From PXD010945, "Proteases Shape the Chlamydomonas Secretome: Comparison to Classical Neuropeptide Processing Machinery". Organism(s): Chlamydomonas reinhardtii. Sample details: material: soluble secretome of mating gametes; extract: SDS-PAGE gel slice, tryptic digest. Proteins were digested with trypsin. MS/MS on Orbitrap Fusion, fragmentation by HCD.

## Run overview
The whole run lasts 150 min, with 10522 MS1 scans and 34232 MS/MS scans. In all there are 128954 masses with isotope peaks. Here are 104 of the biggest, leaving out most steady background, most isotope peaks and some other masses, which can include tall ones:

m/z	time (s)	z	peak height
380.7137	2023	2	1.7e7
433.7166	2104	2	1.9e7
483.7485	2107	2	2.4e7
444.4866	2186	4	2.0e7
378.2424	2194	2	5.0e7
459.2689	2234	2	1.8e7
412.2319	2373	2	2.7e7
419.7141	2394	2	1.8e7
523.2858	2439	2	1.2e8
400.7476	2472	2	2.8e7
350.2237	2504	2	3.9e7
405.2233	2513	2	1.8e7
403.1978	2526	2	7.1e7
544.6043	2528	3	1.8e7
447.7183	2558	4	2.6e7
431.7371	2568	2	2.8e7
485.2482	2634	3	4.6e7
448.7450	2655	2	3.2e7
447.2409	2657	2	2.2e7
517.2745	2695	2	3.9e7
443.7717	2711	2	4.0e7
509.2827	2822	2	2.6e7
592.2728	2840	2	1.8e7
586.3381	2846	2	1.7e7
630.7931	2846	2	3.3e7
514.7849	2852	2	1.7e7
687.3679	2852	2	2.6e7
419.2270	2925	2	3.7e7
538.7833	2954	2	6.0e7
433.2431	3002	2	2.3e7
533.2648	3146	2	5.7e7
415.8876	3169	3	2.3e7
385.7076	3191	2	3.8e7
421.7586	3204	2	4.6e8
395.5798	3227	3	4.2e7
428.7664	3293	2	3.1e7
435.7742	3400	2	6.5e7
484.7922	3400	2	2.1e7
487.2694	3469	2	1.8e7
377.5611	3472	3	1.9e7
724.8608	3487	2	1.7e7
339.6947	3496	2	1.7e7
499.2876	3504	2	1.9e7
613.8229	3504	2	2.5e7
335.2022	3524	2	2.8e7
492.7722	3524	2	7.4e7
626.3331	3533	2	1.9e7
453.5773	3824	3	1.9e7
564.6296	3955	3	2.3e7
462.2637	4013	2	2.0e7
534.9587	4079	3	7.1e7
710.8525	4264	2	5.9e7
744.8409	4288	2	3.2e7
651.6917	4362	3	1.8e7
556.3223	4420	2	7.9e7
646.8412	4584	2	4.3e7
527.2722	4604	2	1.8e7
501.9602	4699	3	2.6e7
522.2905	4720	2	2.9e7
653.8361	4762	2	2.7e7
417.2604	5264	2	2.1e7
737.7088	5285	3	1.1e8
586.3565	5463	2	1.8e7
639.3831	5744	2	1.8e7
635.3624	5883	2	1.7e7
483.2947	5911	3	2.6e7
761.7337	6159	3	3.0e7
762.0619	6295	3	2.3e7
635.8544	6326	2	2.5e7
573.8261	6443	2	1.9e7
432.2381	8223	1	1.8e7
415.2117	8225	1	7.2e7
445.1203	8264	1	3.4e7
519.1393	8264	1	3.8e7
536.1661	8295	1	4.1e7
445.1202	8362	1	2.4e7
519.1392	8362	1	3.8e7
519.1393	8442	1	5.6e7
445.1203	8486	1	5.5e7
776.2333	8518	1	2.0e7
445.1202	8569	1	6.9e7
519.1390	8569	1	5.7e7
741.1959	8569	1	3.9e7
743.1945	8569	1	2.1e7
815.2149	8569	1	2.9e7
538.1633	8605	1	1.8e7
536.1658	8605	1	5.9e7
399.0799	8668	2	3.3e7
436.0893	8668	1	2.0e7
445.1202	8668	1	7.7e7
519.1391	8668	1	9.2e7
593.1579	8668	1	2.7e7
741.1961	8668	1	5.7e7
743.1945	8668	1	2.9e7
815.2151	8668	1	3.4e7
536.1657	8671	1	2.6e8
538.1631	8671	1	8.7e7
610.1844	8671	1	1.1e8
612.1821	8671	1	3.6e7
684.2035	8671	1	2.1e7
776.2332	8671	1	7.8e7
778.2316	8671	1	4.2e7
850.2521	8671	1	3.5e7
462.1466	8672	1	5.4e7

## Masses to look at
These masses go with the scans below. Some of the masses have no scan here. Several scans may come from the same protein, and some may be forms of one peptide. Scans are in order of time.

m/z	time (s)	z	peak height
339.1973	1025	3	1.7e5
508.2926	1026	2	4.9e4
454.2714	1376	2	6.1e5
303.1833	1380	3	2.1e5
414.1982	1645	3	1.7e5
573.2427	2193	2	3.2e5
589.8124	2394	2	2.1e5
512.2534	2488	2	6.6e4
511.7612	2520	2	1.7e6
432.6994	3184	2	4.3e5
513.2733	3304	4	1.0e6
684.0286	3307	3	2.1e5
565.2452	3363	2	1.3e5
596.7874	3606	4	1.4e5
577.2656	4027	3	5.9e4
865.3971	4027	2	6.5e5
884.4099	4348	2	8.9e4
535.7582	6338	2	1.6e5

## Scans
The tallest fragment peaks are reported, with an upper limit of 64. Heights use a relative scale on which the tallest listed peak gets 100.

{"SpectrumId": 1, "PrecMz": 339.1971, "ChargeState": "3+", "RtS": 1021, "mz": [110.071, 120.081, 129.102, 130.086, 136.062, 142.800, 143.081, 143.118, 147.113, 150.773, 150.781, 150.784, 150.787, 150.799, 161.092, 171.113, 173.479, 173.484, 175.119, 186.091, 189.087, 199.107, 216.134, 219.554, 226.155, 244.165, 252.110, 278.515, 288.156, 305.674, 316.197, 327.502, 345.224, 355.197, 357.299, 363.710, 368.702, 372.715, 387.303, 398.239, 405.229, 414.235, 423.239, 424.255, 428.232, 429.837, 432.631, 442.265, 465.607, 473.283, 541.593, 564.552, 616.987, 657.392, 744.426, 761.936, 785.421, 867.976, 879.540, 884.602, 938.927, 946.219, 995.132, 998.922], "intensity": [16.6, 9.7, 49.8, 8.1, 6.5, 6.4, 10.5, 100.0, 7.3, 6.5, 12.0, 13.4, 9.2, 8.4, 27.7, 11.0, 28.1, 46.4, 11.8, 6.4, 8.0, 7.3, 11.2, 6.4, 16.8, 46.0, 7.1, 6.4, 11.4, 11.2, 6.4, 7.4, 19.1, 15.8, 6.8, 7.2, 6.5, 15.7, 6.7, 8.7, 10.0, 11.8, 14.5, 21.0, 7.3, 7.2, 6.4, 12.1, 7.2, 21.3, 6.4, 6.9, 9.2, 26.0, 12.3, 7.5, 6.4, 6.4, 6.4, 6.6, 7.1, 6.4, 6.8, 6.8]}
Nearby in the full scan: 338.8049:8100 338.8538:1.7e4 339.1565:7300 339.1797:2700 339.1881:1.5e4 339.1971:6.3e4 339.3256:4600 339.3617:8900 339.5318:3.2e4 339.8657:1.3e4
Marked peaks: y1 at 147.11 | y2 at 244.17 | y4 at 442.27 | y6 at 657.39 | y7 at 744.43 | y7(2+) at 372.72 | y8(2+) at 423.24 | b2 at 171.11 | y1-H2O at 129.10 | y1-NH3 at 130.09 | y2-H2O at 226.16 | y4-H2O at 424.26 | y7-H2O(2+) at 363.71 | y8-H2O(2+) at 414.24 | a2 at 143.12
Matches:
1) GLTSSKPTPK (confidence 0.99)

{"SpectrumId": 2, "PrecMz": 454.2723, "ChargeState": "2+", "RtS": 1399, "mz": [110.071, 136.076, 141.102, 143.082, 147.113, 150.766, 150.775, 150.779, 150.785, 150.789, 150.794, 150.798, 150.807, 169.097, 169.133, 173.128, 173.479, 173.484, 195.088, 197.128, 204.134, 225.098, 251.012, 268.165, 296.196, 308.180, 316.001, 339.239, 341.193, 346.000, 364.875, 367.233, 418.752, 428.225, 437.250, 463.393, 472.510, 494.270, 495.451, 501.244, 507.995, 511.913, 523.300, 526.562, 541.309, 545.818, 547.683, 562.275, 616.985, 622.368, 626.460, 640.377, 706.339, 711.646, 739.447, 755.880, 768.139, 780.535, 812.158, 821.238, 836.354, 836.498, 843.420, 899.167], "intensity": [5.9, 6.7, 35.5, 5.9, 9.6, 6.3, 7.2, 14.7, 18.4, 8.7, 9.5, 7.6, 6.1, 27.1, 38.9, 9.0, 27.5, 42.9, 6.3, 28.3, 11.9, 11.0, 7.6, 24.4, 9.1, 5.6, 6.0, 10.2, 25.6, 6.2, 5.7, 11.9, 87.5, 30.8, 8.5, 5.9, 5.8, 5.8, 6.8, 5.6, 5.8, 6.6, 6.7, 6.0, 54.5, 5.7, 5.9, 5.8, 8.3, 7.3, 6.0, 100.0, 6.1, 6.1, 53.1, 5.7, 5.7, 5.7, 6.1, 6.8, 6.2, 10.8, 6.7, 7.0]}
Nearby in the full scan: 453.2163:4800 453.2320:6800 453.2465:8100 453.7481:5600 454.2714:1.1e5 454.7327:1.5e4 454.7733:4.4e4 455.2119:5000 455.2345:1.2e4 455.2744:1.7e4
Marked peaks: y1 at 147.11 | y2 at 204.13 | y3 at 341.19 | y4 at 428.23 | y5 at 541.31 | y6 at 640.38 | y7 at 739.45 | y8 at 836.50 | y8(2+) at 418.75 | b2 at 169.10 | b3 at 268.17 | b4 at 367.23 | y5-H2O at 523.30 | y6-H2O at 622.37 | a2 at 141.10 | a4 at 339.24 | int(PV-CO) at 169.13 | int(HG) at 195.09 | int(PV) at 197.13 | int(SH) at 225.10 | int(PVV) at 296.20 | int(VISH) at 437.25 | imm(H) at 110.07
Matches:
1) APVVISHGK (confidence 0.99)

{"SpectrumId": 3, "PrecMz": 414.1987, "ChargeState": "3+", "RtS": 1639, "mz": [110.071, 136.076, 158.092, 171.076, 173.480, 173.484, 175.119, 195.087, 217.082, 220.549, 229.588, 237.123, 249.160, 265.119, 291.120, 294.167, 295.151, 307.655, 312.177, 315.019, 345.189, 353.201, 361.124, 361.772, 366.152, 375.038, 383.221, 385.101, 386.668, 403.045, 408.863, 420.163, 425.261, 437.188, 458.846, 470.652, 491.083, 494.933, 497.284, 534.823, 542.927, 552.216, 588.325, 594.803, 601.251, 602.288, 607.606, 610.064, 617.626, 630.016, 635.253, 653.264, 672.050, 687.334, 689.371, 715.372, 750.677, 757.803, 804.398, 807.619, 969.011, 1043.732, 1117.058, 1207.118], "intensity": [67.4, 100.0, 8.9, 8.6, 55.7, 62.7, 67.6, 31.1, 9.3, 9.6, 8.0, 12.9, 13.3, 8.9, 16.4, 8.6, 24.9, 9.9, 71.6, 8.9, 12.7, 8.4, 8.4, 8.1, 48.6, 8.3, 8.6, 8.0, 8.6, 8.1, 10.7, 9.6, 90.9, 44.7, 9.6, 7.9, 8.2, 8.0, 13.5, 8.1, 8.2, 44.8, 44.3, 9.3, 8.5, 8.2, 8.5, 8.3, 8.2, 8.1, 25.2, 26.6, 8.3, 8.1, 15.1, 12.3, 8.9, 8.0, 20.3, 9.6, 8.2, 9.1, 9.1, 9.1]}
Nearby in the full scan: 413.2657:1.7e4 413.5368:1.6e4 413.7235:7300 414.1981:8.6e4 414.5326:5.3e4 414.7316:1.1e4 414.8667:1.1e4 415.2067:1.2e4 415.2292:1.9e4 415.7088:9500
Marked peaks: y1 at 175.12 | y2 at 312.18 | y3 at 425.26 | y4 at 588.33 | y5 at 689.37 | y5(2+) at 345.19 | y6 at 804.40 | b2 at 195.09 | b4 at 366.15 | b5 at 437.19 | b6 at 552.22 | b7 at 653.26 | y1-NH3 at 158.09 | y2-H2O at 294.17 | y2-NH3 at 295.15 | b3-H2O at 291.12 | b5-NH3 at 420.16 | b7-H2O at 635.25 | int(DT) at 217.08 | int(TY-CO) at 237.12 | int(TY) at 265.12 | imm(H) at 110.07 | imm(Y) at 136.08
Matches:
1) HGNGADTYLHR (confidence 0.99)

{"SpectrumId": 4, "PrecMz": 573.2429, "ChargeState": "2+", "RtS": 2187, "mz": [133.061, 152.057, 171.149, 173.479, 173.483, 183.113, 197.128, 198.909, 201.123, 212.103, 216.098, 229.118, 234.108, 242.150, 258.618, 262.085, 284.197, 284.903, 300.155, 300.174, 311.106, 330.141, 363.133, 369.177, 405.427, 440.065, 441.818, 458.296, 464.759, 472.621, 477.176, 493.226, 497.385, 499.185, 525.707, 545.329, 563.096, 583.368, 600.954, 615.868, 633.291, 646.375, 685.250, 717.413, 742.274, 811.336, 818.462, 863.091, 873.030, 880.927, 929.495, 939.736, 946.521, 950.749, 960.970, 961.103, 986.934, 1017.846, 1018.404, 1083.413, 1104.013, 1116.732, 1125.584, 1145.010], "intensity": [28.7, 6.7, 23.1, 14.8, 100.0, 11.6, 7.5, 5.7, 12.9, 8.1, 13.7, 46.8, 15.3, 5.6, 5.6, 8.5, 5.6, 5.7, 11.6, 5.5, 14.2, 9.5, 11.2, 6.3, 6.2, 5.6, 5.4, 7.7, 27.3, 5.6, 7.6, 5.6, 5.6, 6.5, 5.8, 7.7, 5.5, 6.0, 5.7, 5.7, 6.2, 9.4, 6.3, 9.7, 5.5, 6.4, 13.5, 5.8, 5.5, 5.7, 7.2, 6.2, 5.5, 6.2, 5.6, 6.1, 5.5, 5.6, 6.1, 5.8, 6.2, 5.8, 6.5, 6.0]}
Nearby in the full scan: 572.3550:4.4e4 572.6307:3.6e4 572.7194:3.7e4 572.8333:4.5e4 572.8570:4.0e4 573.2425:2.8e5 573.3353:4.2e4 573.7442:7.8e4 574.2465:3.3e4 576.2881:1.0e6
Marked peaks: y1 at 133.06 | y2 at 234.11 | b2 at 229.12 | b3 at 300.16 | y2-H2O at 216.10 | y3-H2O at 330.14 | y4-H2O at 477.18 | y6-NH3 at 742.27 | b4-H2O at 369.18 | b6-H2O at 633.29 | a2 at 201.12 | int(M[Oxidation]NT) at 363.13 | int(STYM[Oxidation]) at 499.19
Matches:
1) IDASTYM[Oxidation]NTN (confidence 0.90)

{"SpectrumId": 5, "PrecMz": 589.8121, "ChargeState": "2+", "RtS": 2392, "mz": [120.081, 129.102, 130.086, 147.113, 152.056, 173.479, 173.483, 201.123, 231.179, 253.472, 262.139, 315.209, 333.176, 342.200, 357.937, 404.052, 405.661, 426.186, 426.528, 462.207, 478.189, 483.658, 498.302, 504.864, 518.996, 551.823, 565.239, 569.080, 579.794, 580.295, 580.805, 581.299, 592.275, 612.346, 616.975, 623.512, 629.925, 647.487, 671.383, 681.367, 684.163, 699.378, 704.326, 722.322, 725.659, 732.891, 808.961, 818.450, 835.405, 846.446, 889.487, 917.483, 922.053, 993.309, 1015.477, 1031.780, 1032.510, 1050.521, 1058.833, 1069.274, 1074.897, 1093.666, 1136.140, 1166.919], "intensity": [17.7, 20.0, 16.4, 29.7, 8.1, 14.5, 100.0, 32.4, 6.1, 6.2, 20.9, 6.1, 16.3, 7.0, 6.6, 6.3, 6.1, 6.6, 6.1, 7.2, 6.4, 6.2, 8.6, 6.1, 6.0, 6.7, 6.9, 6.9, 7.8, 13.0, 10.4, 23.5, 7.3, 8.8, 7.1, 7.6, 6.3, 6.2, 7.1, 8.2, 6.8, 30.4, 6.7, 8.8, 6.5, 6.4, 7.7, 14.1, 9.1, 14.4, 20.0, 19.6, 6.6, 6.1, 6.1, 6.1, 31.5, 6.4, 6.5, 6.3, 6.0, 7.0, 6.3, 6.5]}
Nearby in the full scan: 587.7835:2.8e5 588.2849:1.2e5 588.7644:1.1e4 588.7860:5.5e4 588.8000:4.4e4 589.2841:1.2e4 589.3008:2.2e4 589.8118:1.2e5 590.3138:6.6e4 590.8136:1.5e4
Marked peaks: y1 at 147.11 | y2 at 262.14 | y3 at 333.18 | b4 at 498.30 | b5 at 612.35 | b6 at 699.38 | b7 at 846.45 | b8 at 917.48 | b9 at 1032.51 | y1-H2O at 129.10 | y1-NH3 at 130.09 | b6-H2O at 681.37 | b9-NH3 at 1015.48 | a6 at 671.38 | a7 at 818.45 | a8 at 889.49 | precursor-H2O(2+) at 580.81 | precursor-NH3(2+) at 581.30 | int(LVE) at 342.20 | int(ENSF) at 478.19 | imm(F) at 120.08
Matches:
1) RLVENSFADK (confidence 0.99)

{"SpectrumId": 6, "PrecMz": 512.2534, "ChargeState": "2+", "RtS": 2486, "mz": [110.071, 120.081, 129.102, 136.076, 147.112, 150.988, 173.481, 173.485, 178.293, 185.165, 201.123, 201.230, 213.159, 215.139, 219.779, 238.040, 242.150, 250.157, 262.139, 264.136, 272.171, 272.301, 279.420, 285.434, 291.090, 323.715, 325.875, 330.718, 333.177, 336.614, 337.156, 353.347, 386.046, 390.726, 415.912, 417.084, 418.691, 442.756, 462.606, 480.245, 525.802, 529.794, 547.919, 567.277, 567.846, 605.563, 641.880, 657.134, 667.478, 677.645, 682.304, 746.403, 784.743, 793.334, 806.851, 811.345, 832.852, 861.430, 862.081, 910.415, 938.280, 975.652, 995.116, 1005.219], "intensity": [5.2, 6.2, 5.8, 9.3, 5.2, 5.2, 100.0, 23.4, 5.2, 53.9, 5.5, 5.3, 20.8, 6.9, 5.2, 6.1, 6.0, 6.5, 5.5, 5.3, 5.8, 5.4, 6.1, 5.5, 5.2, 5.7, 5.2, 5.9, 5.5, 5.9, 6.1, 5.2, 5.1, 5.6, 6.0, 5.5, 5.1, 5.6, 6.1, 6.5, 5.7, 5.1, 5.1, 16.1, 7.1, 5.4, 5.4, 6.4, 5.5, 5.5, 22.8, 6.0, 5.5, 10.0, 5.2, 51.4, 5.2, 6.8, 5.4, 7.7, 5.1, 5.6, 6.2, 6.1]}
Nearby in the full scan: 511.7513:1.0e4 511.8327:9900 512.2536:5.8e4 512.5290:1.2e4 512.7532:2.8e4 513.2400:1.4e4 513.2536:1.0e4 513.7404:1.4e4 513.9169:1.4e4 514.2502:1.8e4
Compared with scan 5, the neutral mass is about 155.12 Da lighter. Shared peaks include scan 5's y1, y2 and y3.
Marked peaks: y1 at 147.11 | y2 at 262.14 | y3 at 333.18 | y4 at 480.25 | y5 at 567.28 | y6 at 682.30 | y7 at 811.35 | y8 at 910.42 | b2 at 213.16 | y1-H2O at 129.10 | y7-H2O at 793.33 | a2 at 185.17 | imm(F) at 120.08
Matches:
1) LVEN[Deamidated]SFADK (confidence 0.99)

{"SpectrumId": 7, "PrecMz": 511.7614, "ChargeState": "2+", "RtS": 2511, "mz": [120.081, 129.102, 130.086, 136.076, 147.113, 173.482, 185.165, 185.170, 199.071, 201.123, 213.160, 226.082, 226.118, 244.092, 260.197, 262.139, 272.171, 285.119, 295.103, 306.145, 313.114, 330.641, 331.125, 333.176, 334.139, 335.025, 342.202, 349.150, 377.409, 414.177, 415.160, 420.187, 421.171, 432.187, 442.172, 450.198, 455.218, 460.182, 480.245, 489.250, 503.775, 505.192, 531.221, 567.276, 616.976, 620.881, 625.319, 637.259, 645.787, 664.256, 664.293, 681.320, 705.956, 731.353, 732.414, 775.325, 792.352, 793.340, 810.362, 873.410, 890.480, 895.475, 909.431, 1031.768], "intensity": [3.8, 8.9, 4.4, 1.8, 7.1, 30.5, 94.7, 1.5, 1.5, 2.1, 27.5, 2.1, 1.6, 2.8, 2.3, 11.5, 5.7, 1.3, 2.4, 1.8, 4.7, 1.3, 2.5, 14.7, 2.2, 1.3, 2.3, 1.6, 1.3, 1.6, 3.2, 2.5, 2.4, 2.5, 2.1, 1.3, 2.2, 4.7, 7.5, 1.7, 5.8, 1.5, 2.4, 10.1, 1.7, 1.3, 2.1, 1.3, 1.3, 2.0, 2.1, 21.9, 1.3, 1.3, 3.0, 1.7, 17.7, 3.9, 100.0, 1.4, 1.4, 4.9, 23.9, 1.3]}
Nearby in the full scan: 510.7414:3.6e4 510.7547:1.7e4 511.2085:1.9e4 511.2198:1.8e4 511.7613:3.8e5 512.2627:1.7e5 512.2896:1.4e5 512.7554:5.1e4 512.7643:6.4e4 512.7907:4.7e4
Compared with scan 6, this peptide measures about 0.98 Da lighter. Shared peaks include scan 6's b2, y1, y2, y3, y4 and y5. Shifted by that mass: scan 6's y6 to 681.32, y7 to 810.36, y8 to 909.43.
Marked peaks: y1 at 147.11 | y2 at 262.14 | y3 at 333.18 | y4 at 480.25 | y5 at 567.28 | y6 at 681.32 | y7 at 810.36 | y8 at 909.43 | y8(2+) at 455.22 | b2 at 213.16 | b3 at 342.20 | y1-H2O at 129.10 | y1-NH3 at 130.09 | y6-NH3 at 664.29 | y7-H2O at 792.35 | y7-NH3 at 793.34 | a2 at 185.17 | int(EN-H2O) at 226.08 | int(EN) at 244.09 | int(SFA) at 306.15 | int(ENS-H2O) at 313.11 | int(ENS) at 331.13 | int(FAD) at 334.14 | int(NSF) at 349.15 | int(NSFA) at 420.19 | int(SFAD) at 421.17 | imm(F) at 120.08
Matches:
1) LVENSFADK (confidence 0.99)

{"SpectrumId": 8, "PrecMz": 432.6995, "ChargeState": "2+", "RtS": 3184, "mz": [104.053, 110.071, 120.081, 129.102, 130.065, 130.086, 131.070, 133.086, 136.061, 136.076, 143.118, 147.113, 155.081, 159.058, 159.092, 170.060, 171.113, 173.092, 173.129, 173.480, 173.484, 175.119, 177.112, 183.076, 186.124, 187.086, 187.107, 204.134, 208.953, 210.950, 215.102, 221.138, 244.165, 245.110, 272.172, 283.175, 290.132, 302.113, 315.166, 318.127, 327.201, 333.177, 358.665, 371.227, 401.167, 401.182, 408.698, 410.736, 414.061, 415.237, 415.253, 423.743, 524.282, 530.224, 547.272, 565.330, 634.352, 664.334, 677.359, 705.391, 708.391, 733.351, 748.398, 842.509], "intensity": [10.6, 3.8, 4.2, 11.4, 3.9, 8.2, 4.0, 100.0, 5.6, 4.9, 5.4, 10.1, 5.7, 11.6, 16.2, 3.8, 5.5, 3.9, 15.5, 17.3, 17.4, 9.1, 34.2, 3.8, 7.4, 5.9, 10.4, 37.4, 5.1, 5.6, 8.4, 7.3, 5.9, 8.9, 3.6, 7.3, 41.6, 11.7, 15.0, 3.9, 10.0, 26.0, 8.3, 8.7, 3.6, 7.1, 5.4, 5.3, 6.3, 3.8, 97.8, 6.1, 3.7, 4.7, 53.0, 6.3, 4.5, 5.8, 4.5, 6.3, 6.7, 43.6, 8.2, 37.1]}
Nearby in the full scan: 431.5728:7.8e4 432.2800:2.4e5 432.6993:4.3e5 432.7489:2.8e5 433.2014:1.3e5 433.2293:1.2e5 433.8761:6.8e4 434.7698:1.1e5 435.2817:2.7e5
Marked peaks: y1 at 147.11 | y2 at 204.13 | y3 at 333.18 | y5 at 547.27 | y6 at 733.35 | b2 at 318.13 | y1-H2O at 129.10 | y1-NH3 at 130.09 | y2-H2O at 186.12 | y2-NH3 at 187.11 | y3-H2O at 315.17 | y6-NH3(2+) at 358.67 | a2 at 290.13 | int(DVEG) at 401.17 | int(WDV) at 401.18 | int(WDVE) at 530.22 | imm(M) at 104.05 | imm(W) at 159.09
Matches:
1) MWDVEGK (confidence 0.99)

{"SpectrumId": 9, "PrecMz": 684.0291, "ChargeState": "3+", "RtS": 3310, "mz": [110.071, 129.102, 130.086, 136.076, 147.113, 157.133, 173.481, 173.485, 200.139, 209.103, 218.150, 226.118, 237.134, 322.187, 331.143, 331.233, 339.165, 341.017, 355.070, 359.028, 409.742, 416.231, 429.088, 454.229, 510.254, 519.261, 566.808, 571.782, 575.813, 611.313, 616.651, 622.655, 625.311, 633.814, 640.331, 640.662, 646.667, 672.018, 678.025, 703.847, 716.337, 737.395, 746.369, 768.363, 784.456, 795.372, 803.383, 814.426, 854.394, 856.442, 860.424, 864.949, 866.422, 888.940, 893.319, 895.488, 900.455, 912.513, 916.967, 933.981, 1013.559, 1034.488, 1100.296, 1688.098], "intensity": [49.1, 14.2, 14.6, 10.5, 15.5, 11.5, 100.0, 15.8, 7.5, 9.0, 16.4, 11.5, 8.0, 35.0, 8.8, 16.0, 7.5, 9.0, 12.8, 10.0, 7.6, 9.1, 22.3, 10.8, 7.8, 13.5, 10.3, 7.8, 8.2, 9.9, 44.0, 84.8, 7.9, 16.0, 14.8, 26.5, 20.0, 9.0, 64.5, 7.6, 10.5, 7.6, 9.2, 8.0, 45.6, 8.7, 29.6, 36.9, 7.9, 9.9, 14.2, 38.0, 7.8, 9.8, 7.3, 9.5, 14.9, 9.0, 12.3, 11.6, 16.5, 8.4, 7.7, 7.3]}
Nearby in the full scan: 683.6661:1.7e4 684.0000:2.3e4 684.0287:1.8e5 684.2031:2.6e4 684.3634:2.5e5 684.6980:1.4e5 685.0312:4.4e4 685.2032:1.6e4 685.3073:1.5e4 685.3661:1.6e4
Marked peaks: y1 at 147.11 | y2 at 218.15 | y3 at 331.23 | y7 at 784.46 | y8 at 912.51 | y9 at 1013.56 | y10(2+) at 575.81 | y14(2+) at 814.43 | y15(2+) at 864.95 | y16(3+) at 622.66 | b3 at 322.19 | b7 at 737.40 | b8 at 900.46 | b9(2+) at 519.26 | b11(2+) at 633.81 | b13(2+) at 746.37 | b15(2+) at 860.42 | b16(2+) at 916.97 | y1-H2O at 129.10 | y1-NH3 at 130.09 | y2-H2O at 200.14 | y8-NH3 at 895.49 | y10-H2O(2+) at 566.81 | y15-NH3(2+) at 856.44 | b9-H2O(2+) at 510.25 | a2 at 157.13 | precursor-H2O(3+) at 678.03 | int(AH) at 209.10 | int(QP) at 226.12 | int(PQVE) at 454.23 | imm(H) at 110.07 | imm(Y) at 136.08
Matches:
1) LAHTSNLYHTQPQVELAK (confidence 0.99)

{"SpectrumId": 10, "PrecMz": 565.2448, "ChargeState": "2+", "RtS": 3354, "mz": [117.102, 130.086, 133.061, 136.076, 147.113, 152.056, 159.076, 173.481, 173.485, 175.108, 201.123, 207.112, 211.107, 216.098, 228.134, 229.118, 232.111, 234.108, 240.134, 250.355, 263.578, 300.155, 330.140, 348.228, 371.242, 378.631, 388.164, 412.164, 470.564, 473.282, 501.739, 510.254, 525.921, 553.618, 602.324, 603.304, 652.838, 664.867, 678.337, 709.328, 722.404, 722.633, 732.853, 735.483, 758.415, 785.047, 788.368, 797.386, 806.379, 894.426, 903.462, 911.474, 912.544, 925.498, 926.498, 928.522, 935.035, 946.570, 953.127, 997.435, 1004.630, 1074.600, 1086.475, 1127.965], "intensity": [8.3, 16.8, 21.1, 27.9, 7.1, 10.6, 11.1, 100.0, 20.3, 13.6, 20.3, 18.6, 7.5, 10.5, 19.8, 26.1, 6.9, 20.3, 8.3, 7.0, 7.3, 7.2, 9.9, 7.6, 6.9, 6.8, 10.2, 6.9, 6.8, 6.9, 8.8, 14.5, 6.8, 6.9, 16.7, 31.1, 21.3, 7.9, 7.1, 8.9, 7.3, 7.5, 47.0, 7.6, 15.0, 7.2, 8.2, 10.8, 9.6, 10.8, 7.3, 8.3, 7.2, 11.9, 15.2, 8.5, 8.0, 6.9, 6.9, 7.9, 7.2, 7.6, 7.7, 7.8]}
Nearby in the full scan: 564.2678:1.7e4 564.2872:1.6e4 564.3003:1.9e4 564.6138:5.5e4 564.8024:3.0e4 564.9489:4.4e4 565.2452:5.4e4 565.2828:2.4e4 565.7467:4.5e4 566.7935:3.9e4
Relative to scan 4, the neutral mass is about 16.00 Da lighter. The peaks in common include that scan's b2, b3, y1 and y2.
Marked peaks: y1 at 133.06 | y2 at 234.11 | b2 at 229.12 | b3 at 300.16 | b9 at 997.44 | y2-H2O at 216.10 | y3-H2O at 330.14 | b2-H2O at 211.11 | a2 at 201.12 | imm(Y) at 136.08
Matches:
1) IDASTYMNTN (confidence 0.90)

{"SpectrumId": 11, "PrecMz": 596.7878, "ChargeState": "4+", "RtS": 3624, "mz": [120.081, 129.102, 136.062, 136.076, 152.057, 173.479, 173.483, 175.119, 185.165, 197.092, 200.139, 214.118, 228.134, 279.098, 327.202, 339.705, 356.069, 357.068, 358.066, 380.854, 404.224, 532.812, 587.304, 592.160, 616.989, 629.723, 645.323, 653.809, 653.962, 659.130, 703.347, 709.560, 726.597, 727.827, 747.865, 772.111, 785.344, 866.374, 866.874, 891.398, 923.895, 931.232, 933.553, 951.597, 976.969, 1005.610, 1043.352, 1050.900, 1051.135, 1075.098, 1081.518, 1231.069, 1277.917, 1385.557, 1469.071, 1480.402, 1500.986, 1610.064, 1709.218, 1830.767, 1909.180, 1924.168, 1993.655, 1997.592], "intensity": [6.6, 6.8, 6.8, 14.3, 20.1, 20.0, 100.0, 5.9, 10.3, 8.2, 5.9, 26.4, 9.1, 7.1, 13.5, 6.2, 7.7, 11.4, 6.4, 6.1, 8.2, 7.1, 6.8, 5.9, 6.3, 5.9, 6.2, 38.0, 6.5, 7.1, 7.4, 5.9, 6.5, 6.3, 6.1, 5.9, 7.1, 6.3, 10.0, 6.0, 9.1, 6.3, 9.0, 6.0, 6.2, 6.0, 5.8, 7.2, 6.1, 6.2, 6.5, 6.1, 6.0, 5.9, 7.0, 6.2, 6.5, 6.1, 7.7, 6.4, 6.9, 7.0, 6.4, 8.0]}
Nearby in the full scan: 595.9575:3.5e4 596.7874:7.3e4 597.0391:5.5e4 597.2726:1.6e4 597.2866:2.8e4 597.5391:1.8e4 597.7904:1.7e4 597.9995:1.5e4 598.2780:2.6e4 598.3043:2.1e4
Marked peaks: y12(2+) at 653.81 | y15(2+) at 866.37 | b2 at 214.12 | b3 at 327.20 | y1-H2O at 129.10 | b2-NH3 at 197.09 | b15-NH3(2+) at 866.87 | imm(Y) at 136.08
Matches:
1) VNIVINYDM[Oxidation]PESDDKSKGESK (confidence 0.60)

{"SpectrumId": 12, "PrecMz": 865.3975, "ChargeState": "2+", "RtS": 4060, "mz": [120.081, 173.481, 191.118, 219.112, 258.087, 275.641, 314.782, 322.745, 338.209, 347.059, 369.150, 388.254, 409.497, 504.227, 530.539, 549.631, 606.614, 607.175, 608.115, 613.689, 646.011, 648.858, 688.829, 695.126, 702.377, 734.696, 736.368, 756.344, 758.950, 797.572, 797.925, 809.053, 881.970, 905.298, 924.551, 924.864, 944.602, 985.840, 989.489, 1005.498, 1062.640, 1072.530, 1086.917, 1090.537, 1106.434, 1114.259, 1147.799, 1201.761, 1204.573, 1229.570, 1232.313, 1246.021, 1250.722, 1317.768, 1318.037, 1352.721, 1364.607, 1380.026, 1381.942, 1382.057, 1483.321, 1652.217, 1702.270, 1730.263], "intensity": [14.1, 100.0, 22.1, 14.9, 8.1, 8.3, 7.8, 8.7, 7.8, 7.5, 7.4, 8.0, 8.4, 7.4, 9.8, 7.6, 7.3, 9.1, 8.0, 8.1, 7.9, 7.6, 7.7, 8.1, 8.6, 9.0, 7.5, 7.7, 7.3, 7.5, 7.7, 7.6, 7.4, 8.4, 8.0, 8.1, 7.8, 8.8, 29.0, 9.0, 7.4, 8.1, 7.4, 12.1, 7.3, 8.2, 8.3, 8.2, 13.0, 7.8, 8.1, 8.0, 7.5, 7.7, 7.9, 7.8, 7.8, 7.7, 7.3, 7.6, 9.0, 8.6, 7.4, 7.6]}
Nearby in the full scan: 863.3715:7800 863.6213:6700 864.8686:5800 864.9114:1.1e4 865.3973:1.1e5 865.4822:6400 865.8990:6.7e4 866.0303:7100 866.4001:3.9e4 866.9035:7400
Marked peaks: y4 at 388.25 | y7 at 702.38 | y10 at 989.49 | y11 at 1090.54 | y12 at 1204.57 | y13 at 1364.61 | y14(2+) at 756.34 | b2 at 219.11 | y11-H2O at 1072.53 | a2 at 191.12 | imm(F) at 120.08
Matches:
1) AFFC[Carbamidomethyl]NTGTEANEGAIK (confidence 0.90)

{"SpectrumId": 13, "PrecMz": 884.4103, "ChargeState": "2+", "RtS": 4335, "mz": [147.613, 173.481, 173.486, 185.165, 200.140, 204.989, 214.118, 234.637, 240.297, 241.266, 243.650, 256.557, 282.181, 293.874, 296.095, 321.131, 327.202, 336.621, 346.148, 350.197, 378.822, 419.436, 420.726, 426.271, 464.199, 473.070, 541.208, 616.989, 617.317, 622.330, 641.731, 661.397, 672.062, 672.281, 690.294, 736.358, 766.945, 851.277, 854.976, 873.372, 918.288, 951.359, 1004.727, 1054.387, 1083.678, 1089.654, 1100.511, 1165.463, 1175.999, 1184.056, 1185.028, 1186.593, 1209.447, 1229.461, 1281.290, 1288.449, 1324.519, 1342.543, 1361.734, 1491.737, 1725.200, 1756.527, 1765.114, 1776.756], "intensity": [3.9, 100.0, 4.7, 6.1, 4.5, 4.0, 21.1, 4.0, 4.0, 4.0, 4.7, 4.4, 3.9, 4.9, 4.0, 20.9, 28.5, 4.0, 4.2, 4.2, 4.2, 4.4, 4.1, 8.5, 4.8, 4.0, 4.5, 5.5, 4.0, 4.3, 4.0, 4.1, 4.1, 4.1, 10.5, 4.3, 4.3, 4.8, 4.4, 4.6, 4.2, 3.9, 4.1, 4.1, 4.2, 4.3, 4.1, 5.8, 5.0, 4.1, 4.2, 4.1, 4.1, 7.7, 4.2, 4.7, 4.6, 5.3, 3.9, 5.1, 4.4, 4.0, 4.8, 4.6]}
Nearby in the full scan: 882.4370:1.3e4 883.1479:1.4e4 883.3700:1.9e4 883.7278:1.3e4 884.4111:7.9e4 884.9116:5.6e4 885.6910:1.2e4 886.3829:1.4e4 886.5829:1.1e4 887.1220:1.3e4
Marked peaks: y4 at 464.20 | y6 at 690.29 | y10 at 1229.46 | y11 at 1342.54 | b2 at 214.12 | b3 at 327.20 | b4 at 426.27 | y6-H2O at 672.28 | y10-CH4SO at 1165.46
Matches:
1) VNIVINYDM[Oxidation]PESDDK (confidence 0.90)

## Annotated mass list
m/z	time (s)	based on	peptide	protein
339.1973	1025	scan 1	GLTSSKPTPK	ARG9
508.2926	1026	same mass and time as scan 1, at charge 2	GLTSSKPTPK	ARG9
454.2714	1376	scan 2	APVVISHGK	ARG9
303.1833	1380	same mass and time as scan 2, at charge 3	APVVISHGK	ARG9
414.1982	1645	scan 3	HGNGADTYLHR	RNA helicase (A8JIJ1)
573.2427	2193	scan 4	IDASTYM[Oxidation]NTN	RNA helicase (A8JIJ1)
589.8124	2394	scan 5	RLVENSFADK	ARG9
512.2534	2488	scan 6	LVEN[Deamidated]SFADK	ARG9
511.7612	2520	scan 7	LVENSFADK	ARG9
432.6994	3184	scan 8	MWDVEGK	ARG9
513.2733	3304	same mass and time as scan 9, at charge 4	LAHTSNLYHTQPQVELAK	ARG9
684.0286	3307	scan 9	LAHTSNLYHTQPQVELAK	ARG9
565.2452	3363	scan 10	IDASTYMNTN	RNA helicase (A8JIJ1)
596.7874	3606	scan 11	VNIVINYDM[Oxidation]PESDDKSKGESK (uncertain)	RNA helicase (A8JIJ1), if the peptide is right
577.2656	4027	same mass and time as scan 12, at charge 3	AFFC[Carbamidomethyl]NTGTEANEGAIK	ARG9
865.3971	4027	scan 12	AFFC[Carbamidomethyl]NTGTEANEGAIK	ARG9
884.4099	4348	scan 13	VNIVINYDM[Oxidation]PESDDK	RNA helicase (A8JIJ1)
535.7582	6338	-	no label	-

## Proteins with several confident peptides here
- Scans 1, 2, 5, 6, 7, 8, 9 and 12: 7 peptides of acetylornithine transaminase (ARG9, A8J933). These scans cover residues 40-49, 72-80, 84-90 and 122-165 of its 460 residues.
- Scans 3, 4, 10 and 13: 3 peptides of RNA helicase (CHLRE_17g719000v5, A8JIJ1). These scans cover residues 351-365, 372-382 and 426-435 of its 435 residues. Scan 11 may belong here too.